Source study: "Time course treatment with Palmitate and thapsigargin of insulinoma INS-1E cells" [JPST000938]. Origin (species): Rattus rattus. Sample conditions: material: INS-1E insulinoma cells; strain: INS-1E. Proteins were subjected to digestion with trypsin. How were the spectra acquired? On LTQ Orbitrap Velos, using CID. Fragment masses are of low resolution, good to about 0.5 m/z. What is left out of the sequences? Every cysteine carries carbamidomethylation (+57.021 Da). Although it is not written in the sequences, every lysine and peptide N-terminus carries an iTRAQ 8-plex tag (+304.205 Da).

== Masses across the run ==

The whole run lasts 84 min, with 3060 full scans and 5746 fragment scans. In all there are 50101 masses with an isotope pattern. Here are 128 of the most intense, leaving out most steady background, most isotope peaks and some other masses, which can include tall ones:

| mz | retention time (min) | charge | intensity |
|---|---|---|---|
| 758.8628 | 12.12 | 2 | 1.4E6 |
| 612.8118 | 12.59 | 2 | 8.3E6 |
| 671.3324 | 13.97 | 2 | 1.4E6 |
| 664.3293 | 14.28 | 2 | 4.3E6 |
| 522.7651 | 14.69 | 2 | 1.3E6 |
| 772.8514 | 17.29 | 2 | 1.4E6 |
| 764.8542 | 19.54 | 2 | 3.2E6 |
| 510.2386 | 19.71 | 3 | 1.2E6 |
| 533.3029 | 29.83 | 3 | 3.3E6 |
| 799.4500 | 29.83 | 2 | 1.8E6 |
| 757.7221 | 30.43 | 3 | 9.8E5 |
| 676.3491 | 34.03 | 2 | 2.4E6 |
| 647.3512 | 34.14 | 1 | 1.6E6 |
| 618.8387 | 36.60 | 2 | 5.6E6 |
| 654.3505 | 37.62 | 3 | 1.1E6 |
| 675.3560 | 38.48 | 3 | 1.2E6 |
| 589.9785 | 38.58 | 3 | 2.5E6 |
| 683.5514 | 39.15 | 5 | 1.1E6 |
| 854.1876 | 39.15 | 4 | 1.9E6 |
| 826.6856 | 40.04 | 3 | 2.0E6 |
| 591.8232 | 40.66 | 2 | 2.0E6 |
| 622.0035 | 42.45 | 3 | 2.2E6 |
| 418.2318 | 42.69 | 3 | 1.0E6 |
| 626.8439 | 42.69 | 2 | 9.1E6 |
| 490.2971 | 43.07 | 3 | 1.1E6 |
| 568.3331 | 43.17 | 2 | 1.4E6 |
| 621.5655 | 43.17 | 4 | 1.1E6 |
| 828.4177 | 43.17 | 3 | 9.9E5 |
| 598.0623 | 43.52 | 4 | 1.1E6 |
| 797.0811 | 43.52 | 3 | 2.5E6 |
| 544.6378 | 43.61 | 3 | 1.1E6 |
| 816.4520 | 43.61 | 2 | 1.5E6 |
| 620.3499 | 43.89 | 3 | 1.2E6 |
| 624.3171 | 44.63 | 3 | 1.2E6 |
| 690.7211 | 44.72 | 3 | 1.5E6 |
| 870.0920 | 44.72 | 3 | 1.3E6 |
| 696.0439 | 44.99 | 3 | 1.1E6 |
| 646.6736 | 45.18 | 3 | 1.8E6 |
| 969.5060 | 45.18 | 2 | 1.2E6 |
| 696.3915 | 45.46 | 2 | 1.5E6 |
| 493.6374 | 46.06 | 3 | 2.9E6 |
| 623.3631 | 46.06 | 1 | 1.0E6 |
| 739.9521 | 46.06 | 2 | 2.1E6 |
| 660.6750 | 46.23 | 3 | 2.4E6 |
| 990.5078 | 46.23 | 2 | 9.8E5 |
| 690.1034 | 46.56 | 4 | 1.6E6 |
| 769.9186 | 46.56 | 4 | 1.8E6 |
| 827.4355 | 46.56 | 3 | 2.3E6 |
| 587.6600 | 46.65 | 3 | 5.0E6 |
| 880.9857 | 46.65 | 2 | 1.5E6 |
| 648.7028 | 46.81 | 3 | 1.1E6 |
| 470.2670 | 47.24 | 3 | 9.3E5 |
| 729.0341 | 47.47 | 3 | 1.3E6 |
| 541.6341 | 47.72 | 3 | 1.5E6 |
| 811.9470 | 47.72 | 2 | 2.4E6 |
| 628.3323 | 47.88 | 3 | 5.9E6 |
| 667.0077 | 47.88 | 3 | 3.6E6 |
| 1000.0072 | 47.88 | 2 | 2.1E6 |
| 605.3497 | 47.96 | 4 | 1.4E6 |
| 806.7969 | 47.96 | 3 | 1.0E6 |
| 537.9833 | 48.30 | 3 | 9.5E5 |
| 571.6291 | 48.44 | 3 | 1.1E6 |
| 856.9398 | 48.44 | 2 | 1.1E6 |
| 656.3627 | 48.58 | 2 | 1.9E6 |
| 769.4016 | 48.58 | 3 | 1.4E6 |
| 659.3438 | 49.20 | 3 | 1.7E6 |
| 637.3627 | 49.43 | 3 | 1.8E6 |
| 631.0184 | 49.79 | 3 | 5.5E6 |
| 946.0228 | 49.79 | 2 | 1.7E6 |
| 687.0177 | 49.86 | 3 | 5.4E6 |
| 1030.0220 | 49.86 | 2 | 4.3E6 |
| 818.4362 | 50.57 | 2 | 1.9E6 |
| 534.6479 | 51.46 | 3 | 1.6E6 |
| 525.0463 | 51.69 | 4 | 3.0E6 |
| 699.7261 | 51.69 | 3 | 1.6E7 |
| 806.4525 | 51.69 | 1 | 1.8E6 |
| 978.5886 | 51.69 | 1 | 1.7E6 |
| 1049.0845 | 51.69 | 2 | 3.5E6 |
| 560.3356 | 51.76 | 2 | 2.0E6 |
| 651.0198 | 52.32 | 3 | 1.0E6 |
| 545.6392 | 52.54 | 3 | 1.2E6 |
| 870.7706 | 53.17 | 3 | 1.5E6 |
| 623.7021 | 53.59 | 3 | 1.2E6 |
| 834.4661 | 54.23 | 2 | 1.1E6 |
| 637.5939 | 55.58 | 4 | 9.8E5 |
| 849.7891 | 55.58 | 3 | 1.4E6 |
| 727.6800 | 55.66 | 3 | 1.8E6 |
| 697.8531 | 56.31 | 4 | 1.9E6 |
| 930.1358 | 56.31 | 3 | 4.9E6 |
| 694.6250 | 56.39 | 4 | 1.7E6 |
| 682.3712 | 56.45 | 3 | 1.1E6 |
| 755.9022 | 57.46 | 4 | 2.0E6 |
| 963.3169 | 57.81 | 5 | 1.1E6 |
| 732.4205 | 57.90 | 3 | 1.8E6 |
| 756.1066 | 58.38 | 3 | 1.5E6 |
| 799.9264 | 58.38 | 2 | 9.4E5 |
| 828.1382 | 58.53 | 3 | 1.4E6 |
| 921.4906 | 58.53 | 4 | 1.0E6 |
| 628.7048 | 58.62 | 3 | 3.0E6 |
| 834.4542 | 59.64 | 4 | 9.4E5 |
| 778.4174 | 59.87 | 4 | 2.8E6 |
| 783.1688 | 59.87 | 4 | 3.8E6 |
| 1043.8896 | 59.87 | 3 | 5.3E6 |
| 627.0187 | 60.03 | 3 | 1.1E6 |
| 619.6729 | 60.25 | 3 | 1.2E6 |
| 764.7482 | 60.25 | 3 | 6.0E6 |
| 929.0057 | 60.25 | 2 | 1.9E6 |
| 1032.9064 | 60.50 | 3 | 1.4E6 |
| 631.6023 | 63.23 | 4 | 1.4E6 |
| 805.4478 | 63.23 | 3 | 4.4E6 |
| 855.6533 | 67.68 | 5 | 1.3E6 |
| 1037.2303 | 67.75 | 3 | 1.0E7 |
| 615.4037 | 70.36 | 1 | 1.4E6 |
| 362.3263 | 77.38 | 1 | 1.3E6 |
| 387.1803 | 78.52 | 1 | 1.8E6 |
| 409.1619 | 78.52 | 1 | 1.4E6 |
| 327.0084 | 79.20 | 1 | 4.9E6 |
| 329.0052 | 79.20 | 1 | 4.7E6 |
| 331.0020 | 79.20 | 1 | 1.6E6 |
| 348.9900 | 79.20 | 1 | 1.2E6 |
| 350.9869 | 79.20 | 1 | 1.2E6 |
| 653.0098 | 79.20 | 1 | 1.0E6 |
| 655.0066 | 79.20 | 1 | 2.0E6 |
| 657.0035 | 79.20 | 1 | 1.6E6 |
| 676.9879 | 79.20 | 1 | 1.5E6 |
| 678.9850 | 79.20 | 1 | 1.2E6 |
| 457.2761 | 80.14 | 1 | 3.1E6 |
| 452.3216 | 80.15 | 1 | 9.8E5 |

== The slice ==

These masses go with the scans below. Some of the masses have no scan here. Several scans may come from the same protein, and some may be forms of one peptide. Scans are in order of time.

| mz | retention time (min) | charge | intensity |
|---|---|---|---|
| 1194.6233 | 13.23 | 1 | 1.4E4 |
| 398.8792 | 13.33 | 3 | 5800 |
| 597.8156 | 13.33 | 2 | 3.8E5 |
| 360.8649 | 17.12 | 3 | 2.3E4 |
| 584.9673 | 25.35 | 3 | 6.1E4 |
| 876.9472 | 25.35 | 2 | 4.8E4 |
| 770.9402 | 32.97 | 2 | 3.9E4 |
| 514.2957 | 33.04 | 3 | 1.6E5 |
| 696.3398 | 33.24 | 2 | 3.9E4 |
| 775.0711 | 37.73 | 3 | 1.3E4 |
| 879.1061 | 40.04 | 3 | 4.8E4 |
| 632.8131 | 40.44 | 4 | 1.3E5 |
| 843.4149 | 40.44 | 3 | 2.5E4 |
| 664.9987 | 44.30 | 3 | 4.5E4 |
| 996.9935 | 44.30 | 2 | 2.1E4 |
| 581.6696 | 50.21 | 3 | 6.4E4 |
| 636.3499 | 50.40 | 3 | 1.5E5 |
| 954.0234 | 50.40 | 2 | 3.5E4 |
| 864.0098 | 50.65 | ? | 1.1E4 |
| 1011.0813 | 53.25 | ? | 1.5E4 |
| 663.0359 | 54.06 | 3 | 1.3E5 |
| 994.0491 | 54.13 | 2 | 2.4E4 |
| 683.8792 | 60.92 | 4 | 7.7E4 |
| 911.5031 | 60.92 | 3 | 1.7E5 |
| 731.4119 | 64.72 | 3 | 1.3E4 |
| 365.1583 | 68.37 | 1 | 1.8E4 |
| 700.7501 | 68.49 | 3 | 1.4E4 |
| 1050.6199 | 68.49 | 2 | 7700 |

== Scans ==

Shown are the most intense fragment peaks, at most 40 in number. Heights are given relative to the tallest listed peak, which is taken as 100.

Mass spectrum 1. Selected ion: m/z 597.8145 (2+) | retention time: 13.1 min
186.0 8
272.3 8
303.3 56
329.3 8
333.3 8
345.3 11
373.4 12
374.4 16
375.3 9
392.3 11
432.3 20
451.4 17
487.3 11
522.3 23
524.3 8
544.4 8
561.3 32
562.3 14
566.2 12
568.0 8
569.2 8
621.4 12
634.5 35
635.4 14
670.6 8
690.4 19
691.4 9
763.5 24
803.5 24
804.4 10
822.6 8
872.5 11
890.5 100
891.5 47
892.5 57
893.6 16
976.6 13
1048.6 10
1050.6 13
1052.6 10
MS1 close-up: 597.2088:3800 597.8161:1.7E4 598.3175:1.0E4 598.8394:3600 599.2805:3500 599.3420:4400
Suggested sequence: SLEEEQR
Confidence in the match: very strong
Source protein: Rho guanine nucleotide exchange factor 7 (Arhgef7, A0A8I6AP31, Rattus norvegicus)
Explained peaks:
y2+ 303.3
y3+ 432.3
y4+ 561.3
y5+ 690.4
y6+ 803.5
b1+ 392.3
b3+ 634.5
b4+ 763.5
b5+ 892.5
y4-NH3+ 544.4
y4-H2O++ 272.3
b2-H2O+ 487.3
y4+ iso1 562.3
b3+ iso1 635.4
y5+ iso1 691.4
y6+ iso1 804.4
b5+ iso1 893.6

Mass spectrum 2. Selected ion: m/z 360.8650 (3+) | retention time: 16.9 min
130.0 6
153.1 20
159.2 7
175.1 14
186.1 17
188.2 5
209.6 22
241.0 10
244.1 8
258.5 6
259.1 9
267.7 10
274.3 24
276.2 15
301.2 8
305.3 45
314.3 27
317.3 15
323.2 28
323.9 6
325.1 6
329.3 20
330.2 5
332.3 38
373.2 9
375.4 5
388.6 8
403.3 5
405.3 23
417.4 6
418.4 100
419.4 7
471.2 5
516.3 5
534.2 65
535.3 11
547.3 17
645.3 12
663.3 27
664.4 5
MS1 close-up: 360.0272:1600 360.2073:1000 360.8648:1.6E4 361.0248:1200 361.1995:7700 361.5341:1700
Suggested sequence: none found

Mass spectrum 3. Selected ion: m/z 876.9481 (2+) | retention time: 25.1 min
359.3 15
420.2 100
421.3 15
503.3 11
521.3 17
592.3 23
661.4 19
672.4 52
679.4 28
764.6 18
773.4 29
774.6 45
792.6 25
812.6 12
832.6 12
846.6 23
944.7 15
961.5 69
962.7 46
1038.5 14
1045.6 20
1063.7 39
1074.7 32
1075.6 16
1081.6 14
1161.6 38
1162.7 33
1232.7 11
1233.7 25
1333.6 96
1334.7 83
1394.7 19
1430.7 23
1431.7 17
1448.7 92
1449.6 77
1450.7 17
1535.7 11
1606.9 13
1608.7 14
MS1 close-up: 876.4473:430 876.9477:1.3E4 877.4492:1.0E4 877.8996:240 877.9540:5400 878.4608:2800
Suggested sequence: DTASLSTTPSESPR
Confidence in the match: very strong
Source protein: Isoform 2 of Gephyrin (Gphn, Q03555-3, Rattus norvegicus) (or a close relative)
Explained peaks:
y3+ 359.3
y6+ 672.4
y7+ 773.4
y9+ 961.5
y10+ 1074.7
y11+ 1161.6
y12+ 1232.7
y13+ 1333.6
b1+ 420.2
b2+ 521.3
b3+ 592.3
b4+ 679.4
b5+ 792.6
b8+ 1081.6
b11+ 1394.7
b2-H2O+ 503.3
b4-H2O+ 661.4
b5-H2O+ 774.6
b8-H2O+ 1063.7
a5+ 764.6
b1+ iso1 421.3
y10+ iso1 1075.6
y11+ iso1 1162.7
y13+ iso1 1334.7

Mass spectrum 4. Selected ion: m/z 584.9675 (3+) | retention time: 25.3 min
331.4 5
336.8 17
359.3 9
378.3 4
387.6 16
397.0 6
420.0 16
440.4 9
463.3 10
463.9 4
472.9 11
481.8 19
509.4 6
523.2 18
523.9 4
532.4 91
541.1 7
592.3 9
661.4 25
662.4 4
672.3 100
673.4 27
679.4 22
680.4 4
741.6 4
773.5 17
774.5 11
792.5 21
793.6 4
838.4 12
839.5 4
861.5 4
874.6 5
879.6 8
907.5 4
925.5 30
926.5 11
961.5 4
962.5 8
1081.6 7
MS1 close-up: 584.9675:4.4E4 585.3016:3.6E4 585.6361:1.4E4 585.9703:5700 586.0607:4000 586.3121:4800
The same neutral mass as scan 3, in a different charge state and at about the same time. Shared peaks include scan 3's b3+, b4+, b5+, b8+, y3+, y6+, y7+ and y9+.
Suggested sequence: DTASLSTTPSESPR
Confidence in the match: very strong
Source protein: Isoform 2 of Gephyrin (Gphn, Q03555-3, Rattus norvegicus) (or a close relative)
Explained peaks:
y3+ 359.3
y6+ 672.3
y6++ 336.8
y7+ 773.5
y7++ 387.6
y8+ 874.6
y9+ 961.5
b3+ 592.3
b4+ 679.4
b5+ 792.5
b6+ 879.6
b6++ 440.4
b8+ 1081.6
b12++ 741.6
y7-H2O++ 378.3
b4-H2O+ 661.4
b6-H2O+ 861.5
b7-H2O+ 962.5
b8-H2O++ 532.4
b4-H2O+ iso1 662.4
y6+ iso1 673.4
b4+ iso1 680.4
b5+ iso1 793.6

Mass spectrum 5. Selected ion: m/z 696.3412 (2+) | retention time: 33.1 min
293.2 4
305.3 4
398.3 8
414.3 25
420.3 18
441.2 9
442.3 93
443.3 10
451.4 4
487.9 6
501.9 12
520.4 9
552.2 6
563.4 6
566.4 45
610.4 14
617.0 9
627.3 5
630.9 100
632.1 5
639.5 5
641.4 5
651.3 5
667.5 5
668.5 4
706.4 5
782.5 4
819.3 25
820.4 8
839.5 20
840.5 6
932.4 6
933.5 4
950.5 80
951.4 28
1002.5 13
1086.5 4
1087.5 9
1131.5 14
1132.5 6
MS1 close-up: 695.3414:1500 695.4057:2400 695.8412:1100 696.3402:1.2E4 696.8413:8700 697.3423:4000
Suggested sequence: HPAGGDYEEL
Confidence in the match: very strong
Source protein: Rab-like protein 6 (Rabl6, A6JT87, Rattus norvegicus)
Explained peaks:
y7+ 782.5
y9+ 950.5
b1+ 442.3
b3+ 610.4
b4+ 667.5
b6+ 839.5
b6++ 420.3
b7+ 1002.5
b7++ 501.9
b8+ 1131.5
b8++ 566.4
b9++ 630.9
y9-H2O+ 932.4
b5-H2O+ 706.4
a1+ 414.3
a4+ 639.5
b1+ iso1 443.3
b6+ iso1 840.5
y9-H2O+ iso1 933.5
y9+ iso1 951.4
b8+ iso1 1132.5

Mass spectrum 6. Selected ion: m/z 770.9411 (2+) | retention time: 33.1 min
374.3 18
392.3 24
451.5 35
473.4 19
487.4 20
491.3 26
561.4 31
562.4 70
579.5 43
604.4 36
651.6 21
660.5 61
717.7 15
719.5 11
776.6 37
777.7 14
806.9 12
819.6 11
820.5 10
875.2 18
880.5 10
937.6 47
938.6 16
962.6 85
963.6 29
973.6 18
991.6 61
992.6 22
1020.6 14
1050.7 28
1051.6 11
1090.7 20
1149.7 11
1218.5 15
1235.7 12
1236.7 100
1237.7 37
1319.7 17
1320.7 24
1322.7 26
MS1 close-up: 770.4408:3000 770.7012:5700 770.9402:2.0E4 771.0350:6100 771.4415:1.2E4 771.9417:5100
Suggested sequence: SVLGDADQK
Confidence in the match: very strong
Source protein: Alanine--tRNA ligase, cytoplasmic (Aars1, P50475, Rattus norvegicus)
Explained peaks:
y1+ 451.5
y2+ 579.5
y5+ 880.5
y6+ 937.6
y7+ 1050.7
y8+ 1149.7
b1+ 392.3
b2+ 491.3
b3+ 604.4
b5+ 776.6
b7+ 962.6
b8+ 1090.7
y2-H2O+ 561.4
y4-H2O++ 374.3
b2-H2O+ 473.4
a6+ 819.6
b5+ iso1 777.7
y6+ iso1 938.6
b7+ iso1 963.6
y7+ iso1 1051.6

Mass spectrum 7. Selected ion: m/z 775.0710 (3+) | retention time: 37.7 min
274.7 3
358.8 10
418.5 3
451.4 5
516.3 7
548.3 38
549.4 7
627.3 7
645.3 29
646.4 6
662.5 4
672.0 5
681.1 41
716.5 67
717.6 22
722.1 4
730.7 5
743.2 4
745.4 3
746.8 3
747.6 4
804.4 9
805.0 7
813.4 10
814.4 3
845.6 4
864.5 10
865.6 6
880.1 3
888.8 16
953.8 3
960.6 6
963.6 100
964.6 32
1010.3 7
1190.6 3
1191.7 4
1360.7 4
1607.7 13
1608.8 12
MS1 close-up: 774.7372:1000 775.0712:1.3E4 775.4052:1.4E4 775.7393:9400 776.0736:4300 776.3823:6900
Suggested sequence: ICTGQVPSSEDEPAPK
Confidence in the match: very strong
Source protein: Death-inducer obliterator 1 (Dido1, A0A8I5ZXE0, Rattus norvegicus)
Explained peaks:
y1+ 451.4
y2+ 548.3
y2++ 274.7
y4+ 716.5
y4++ 358.8
y5+ 845.6
y6+ 960.6
y10+ 1360.7
y10++ 681.1
y11++ 730.7
y15++ 953.8
b1+ 418.5
b5+ 864.5
b6+ 963.6
b12+ 1607.7
b12++ 804.4
b14++ 888.8
y10-H2O++ 672.0
y2+ iso1 549.4
y4+ iso1 717.6
b5+ iso1 865.6
b6+ iso1 964.6
b12+ iso1 1608.8

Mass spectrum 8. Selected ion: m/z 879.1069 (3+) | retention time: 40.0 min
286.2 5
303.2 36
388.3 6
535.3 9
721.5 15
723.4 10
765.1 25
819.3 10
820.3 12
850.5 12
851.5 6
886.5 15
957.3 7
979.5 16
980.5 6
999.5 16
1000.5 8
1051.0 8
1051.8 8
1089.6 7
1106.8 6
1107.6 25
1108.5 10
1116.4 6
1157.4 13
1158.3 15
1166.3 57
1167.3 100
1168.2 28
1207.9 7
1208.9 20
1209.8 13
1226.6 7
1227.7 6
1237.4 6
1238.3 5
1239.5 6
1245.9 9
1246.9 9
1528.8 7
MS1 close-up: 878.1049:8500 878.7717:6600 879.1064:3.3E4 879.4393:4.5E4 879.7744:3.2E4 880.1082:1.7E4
Suggested sequence: TEGEEEQPKLYSW(+31.99)DQR
Confidence in the match: strong
Source protein: Protein XRP2 (Rp2, A6JZU2, Rattus norvegicus)
Explained peaks:
y2+ 303.2
y5+ 723.4
y6+ 886.5
y7+ 999.5
y9+ 1528.8
y9++ 765.1
y14++ 1051.0
b2+ 535.3
b4+ 721.5
b5+ 850.5
b6+ 979.5
b7+ 1107.6
b9++ 819.3
b11++ 957.3
b14++ 1167.3
y2-NH3+ 286.2
y15-H2O++ 1106.8
b7-H2O+ 1089.6
b14-H2O++ 1158.3
b5+ iso1 851.5
b6+ iso1 980.5
b7+ iso1 1108.5

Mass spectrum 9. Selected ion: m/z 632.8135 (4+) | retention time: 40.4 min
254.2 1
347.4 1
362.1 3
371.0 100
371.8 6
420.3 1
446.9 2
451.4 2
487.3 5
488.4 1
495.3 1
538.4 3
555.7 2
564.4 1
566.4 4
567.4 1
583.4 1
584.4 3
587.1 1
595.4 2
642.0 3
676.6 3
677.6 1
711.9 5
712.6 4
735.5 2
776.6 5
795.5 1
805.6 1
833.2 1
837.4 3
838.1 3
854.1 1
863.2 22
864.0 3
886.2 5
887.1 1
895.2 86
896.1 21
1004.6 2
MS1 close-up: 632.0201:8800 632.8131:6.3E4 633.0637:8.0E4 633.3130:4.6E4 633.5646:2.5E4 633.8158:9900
Suggested sequence: TTLDRM(+15.99)EDFEDDPRALGAR
Confidence in the match: strong
Source protein: WD repeat domain 13 (Wdr13, G3V6Q3, Rattus norvegicus)
Explained peaks:
y5+ 487.3
y7++ 371.0
b4+ 735.5
b7++ 584.4
b8++ 642.0
b12++ 895.2
y5+ iso1 488.4

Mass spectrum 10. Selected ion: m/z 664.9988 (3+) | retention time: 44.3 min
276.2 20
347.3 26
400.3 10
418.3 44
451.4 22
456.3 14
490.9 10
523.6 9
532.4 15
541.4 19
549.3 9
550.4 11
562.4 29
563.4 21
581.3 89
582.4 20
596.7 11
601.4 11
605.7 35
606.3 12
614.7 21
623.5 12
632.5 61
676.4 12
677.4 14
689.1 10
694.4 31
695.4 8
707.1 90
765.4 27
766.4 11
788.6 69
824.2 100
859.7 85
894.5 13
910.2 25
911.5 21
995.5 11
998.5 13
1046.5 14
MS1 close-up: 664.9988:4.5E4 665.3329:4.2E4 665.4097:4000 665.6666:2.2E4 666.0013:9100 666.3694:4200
Suggested sequence: SAVDM(+15.99)SSTEALYAATR
Confidence in the match: very strong
Source protein: Glutamyl-tRNA(Gln) amidotransferase subunit A, mitochondrial (Qrsl1, Q5FWT5, Rattus norvegicus)
Explained peaks:
y2+ 276.2
y3+ 347.3
y4+ 418.3
y5+ 581.3
y6+ 694.4
y7+ 765.4
y8+ 894.5
y9+ 995.5
b3+ 562.4
b4+ 677.4
b6+ 911.5
b7+ 998.5
b8++ 550.4
b9++ 614.7
b11++ 707.1
b12++ 788.6
b13++ 824.2
b14++ 859.7
b15++ 910.2
y4-H2O+ 400.3
y6-H2O+ 676.4
b9-H2O++ 605.7
y5+ iso1 582.4
y6+ iso1 695.4
y7+ iso1 766.4

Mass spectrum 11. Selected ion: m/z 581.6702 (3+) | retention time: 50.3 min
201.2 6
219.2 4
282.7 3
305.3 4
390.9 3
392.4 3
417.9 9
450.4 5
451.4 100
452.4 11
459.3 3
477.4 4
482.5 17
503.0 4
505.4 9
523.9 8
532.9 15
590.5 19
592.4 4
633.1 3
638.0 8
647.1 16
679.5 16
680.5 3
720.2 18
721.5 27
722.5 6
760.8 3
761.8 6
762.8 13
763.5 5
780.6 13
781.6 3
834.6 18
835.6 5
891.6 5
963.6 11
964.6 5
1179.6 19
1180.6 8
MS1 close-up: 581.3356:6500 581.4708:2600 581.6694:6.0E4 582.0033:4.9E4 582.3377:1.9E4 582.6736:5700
Suggested sequence: SLSELETDIK
Confidence in the match: very strong
Source protein: Magnesium transporter MRS2 homolog, mitochondrial (Mrs2, Q9ET09, Rattus norvegicus)
Explained peaks:
y1+ 451.4
y3+ 679.5
y4+ 780.6
y4++ 390.9
b1+ 392.4
b2+ 505.4
b3+ 592.4
b4+ 721.5
b5+ 834.6
b5++ 417.9
b6+ 963.6
b6++ 482.5
b7++ 532.9
b8+ 1179.6
b8++ 590.5
b9++ 647.1
y5-H2O+ 891.6
y6-H2O++ 503.0
b7-H2O++ 523.9
b9-H2O++ 638.0
a2+ 477.4
y1+ iso1 452.4
y3+ iso1 680.5
b4+ iso1 722.5
y4+ iso1 781.6
b5+ iso1 835.6
b6+ iso1 964.6
b8+ iso1 1180.6

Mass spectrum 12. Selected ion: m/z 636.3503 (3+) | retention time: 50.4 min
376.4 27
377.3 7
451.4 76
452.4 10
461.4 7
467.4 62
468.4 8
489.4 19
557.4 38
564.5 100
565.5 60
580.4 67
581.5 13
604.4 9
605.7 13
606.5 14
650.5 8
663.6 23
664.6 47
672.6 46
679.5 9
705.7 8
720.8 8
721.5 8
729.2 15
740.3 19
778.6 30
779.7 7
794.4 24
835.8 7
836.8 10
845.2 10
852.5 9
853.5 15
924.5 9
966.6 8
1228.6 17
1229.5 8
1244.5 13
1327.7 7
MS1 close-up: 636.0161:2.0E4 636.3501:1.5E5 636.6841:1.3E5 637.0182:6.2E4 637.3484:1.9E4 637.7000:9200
Suggested sequence: ALDTM(+31.99)NFDVIK
Confidence in the match: strong
Source protein: Polyadenylate-binding protein 1 (Pabpc1, Q9EPH8, Rattus norvegicus)
Explained peaks:
y1+ 451.4
y2+ 564.5
y3+ 663.6
y4+ 778.6
b1+ 376.4
b2+ 489.4
b3+ 604.4
b4+ 705.7
b8+ 1244.5
b9++ 672.6
b10++ 729.2
a2+ 461.4
b1+ iso1 377.3
y1+ iso1 452.4
y4+ iso1 779.7

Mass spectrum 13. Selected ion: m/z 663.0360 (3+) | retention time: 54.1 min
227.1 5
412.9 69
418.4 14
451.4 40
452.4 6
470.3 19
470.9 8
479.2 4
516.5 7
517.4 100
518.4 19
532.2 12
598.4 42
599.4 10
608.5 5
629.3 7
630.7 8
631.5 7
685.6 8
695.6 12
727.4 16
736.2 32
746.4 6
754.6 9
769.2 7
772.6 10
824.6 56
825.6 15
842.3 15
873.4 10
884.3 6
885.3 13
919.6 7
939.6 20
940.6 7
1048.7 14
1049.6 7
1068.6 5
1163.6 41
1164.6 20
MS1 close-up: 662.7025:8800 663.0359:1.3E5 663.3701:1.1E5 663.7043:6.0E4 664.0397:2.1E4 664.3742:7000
Suggested sequence: LVPASFEDPEFK
Confidence in the match: very strong
Source protein: Arginyl-tRNA--protein transferase 1 (Ate1, A0A8I6AL43, Rattus norvegicus)
Explained peaks:
y1+ 451.4
y2+ 598.4
y4+ 824.6
y4++ 412.9
y5+ 939.6
y5++ 470.3
y6+ 1068.6
y7++ 608.5
y10++ 736.2
b1+ 418.4
b2+ 517.4
b4+ 685.6
b5+ 772.6
b6+ 919.6
b7+ 1048.7
b8+ 1163.6
b10++ 695.6
b11++ 769.2
b5-H2O+ 754.6
y1+ iso1 452.4
b2+ iso1 518.4
y2+ iso1 599.4
y4+ iso1 825.6
y5+ iso1 940.6
b7+ iso1 1049.6
b8+ iso1 1164.6

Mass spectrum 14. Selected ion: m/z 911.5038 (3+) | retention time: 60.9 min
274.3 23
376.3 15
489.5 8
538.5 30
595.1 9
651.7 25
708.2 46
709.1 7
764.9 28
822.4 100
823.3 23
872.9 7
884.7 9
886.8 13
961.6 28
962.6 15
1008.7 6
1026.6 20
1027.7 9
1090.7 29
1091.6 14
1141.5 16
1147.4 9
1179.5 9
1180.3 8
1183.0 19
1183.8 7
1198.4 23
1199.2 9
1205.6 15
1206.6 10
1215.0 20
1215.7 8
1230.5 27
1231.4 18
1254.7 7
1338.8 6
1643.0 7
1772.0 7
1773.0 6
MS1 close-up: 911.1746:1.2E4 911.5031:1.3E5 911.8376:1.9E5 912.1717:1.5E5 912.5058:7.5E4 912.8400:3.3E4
Suggested sequence: ALFARPDLLLLDEPTNM(+15.99)LDVR
Confidence in the match: very strong
Source protein: ATP-binding cassette sub-family F member 3 (Abcf3, Q66H39, Rattus norvegicus)
Explained peaks:
y2+ 274.3
y8+ 961.6
y9+ 1090.7
y10+ 1205.6
y15+ 1773.0
y20++ 1179.5
b1+ 376.3
b2+ 489.5
b7++ 538.5
b8++ 595.1
b9++ 651.7
b10++ 708.2
b11++ 764.9
b12+ 1643.0
b12++ 822.4
b13+ 1772.0
b13++ 886.8
b19++ 1230.5
y8+ iso1 962.6
y9+ iso1 1091.6
y10+ iso1 1206.6

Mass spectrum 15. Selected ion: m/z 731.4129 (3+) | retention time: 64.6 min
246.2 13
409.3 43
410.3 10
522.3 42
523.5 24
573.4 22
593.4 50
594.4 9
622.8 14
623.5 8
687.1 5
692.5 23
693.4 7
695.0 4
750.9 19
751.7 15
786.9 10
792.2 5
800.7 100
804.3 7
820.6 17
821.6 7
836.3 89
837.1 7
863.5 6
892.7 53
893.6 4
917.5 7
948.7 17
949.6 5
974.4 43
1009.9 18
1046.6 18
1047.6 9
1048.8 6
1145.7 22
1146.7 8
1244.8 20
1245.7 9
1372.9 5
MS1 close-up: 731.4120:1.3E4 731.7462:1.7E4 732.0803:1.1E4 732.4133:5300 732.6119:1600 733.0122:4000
Suggested sequence: IEEQLEVVQQVALYAR
Confidence in the match: very strong
Source protein: FERRY endosomal RAB5 effector complex subunit 3 (Ferry3, D4A770, Rattus norvegicus)
Explained peaks:
y2+ 246.2
y3+ 409.3
y4+ 522.3
y5+ 593.4
y6+ 692.5
y7+ 820.6
y8+ 948.7
y12++ 695.0
b5+ 917.5
b6+ 1046.6
b7+ 1145.7
b8+ 1244.8
b8++ 622.8
b9+ 1372.9
b9++ 687.1
b10++ 750.9
b11++ 800.7
b12++ 836.3
b13++ 892.7
b14++ 974.4
b15++ 1009.9
y3+ iso1 410.3
y5+ iso1 594.4
y6+ iso1 693.4
y7+ iso1 821.6
y8+ iso1 949.6
b8+ iso1 1245.7

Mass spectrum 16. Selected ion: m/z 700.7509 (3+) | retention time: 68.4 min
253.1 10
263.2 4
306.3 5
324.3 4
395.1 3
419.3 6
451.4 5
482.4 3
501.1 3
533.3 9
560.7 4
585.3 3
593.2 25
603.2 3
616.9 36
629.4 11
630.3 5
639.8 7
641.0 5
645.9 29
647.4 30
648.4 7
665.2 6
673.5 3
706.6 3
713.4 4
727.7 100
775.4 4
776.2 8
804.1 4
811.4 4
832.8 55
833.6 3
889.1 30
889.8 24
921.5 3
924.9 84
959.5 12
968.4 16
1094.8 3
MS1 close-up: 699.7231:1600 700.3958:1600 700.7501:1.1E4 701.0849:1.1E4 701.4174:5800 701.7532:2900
Suggested sequence: IDLRPVLGEGVPILASF
Confidence in the match: very strong
Source protein: Cullin-associated NEDD8-dissociated protein 1 (Cand1, P97536, Rattus norvegicus)
Explained peaks:
y2+ 253.1
y3+ 324.3
y6+ 647.4
b2+ 533.3
b12++ 776.2
b13++ 832.8
b14++ 889.1
b15++ 924.9
b16++ 968.4
y3-H2O+ 306.3
y4-H2O+ 419.3
y6-H2O+ 629.4
b7-NH3+ 1094.8
b11++ or y14++ 727.7
b16-H2O++ or b16-NH3++ 959.5
y6-H2O+ iso1 630.3
y6+ iso1 648.4

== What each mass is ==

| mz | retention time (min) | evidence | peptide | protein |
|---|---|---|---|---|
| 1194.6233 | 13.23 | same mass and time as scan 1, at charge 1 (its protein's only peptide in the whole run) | SLEEEQR | Arhgef7 (rests on one peptide) |
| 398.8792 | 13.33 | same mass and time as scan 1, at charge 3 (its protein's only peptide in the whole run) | SLEEEQR | Arhgef7 (rests on one peptide) |
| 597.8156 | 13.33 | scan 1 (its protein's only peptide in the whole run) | SLEEEQR | Arhgef7 (rests on one peptide) |
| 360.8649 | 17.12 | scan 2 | unlabelled | - |
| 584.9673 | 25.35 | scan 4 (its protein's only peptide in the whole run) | DTASLSTTPSESPR | Gphn (or a close relative) (rests on one peptide) |
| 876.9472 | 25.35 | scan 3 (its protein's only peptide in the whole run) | DTASLSTTPSESPR | Gphn (or a close relative) (rests on one peptide) |
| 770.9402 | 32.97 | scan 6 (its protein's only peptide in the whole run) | SVLGDADQK | Aars1 (rests on one peptide) |
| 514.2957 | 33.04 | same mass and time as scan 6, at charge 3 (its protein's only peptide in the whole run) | SVLGDADQK | Aars1 (rests on one peptide) |
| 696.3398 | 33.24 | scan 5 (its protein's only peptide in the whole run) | HPAGGDYEEL | Rabl6 (rests on one peptide) |
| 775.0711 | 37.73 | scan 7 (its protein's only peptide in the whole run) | ICTGQVPSSEDEPAPK | Dido1 (rests on one peptide) |
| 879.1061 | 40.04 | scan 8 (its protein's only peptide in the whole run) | TEGEEEQPKLYSW(+31.99)DQR | Rp2 (rests on one peptide) |
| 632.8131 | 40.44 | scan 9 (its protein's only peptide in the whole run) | TTLDRM(+15.99)EDFEDDPRALGAR | Wdr13 (rests on one peptide) |
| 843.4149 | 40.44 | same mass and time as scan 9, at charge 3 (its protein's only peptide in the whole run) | TTLDRM(+15.99)EDFEDDPRALGAR | Wdr13 (rests on one peptide) |
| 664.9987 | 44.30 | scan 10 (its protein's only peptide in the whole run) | SAVDM(+15.99)SSTEALYAATR | Qrsl1 (rests on one peptide) |
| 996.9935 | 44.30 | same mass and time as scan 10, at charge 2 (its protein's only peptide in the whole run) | SAVDM(+15.99)SSTEALYAATR | Qrsl1 (rests on one peptide) |
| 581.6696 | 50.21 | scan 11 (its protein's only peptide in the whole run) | SLSELETDIK | Mrs2 (rests on one peptide) |
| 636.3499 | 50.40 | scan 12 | ALDTM(+31.99)NFDVIK | Pabpc1 |
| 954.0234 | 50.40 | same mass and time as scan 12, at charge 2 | ALDTM(+31.99)NFDVIK | Pabpc1 |
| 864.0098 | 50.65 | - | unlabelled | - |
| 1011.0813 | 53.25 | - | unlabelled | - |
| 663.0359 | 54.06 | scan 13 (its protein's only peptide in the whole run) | LVPASFEDPEFK | Ate1 (rests on one peptide) |
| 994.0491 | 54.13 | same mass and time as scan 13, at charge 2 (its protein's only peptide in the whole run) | LVPASFEDPEFK | Ate1 (rests on one peptide) |
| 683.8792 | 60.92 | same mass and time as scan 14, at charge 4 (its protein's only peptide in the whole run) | ALFARPDLLLLDEPTNM(+15.99)LDVR | Abcf3 (rests on one peptide) |
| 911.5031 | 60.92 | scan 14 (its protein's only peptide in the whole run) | ALFARPDLLLLDEPTNM(+15.99)LDVR | Abcf3 (rests on one peptide) |
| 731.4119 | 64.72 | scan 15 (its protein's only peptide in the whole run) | IEEQLEVVQQVALYAR | Ferry3 (rests on one peptide) |
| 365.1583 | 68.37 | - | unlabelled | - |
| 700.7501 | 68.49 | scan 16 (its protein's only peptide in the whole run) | IDLRPVLGEGVPILASF | Cand1 (rests on one peptide) |
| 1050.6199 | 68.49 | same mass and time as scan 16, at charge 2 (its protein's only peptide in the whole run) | IDLRPVLGEGVPILASF | Cand1 (rests on one peptide) |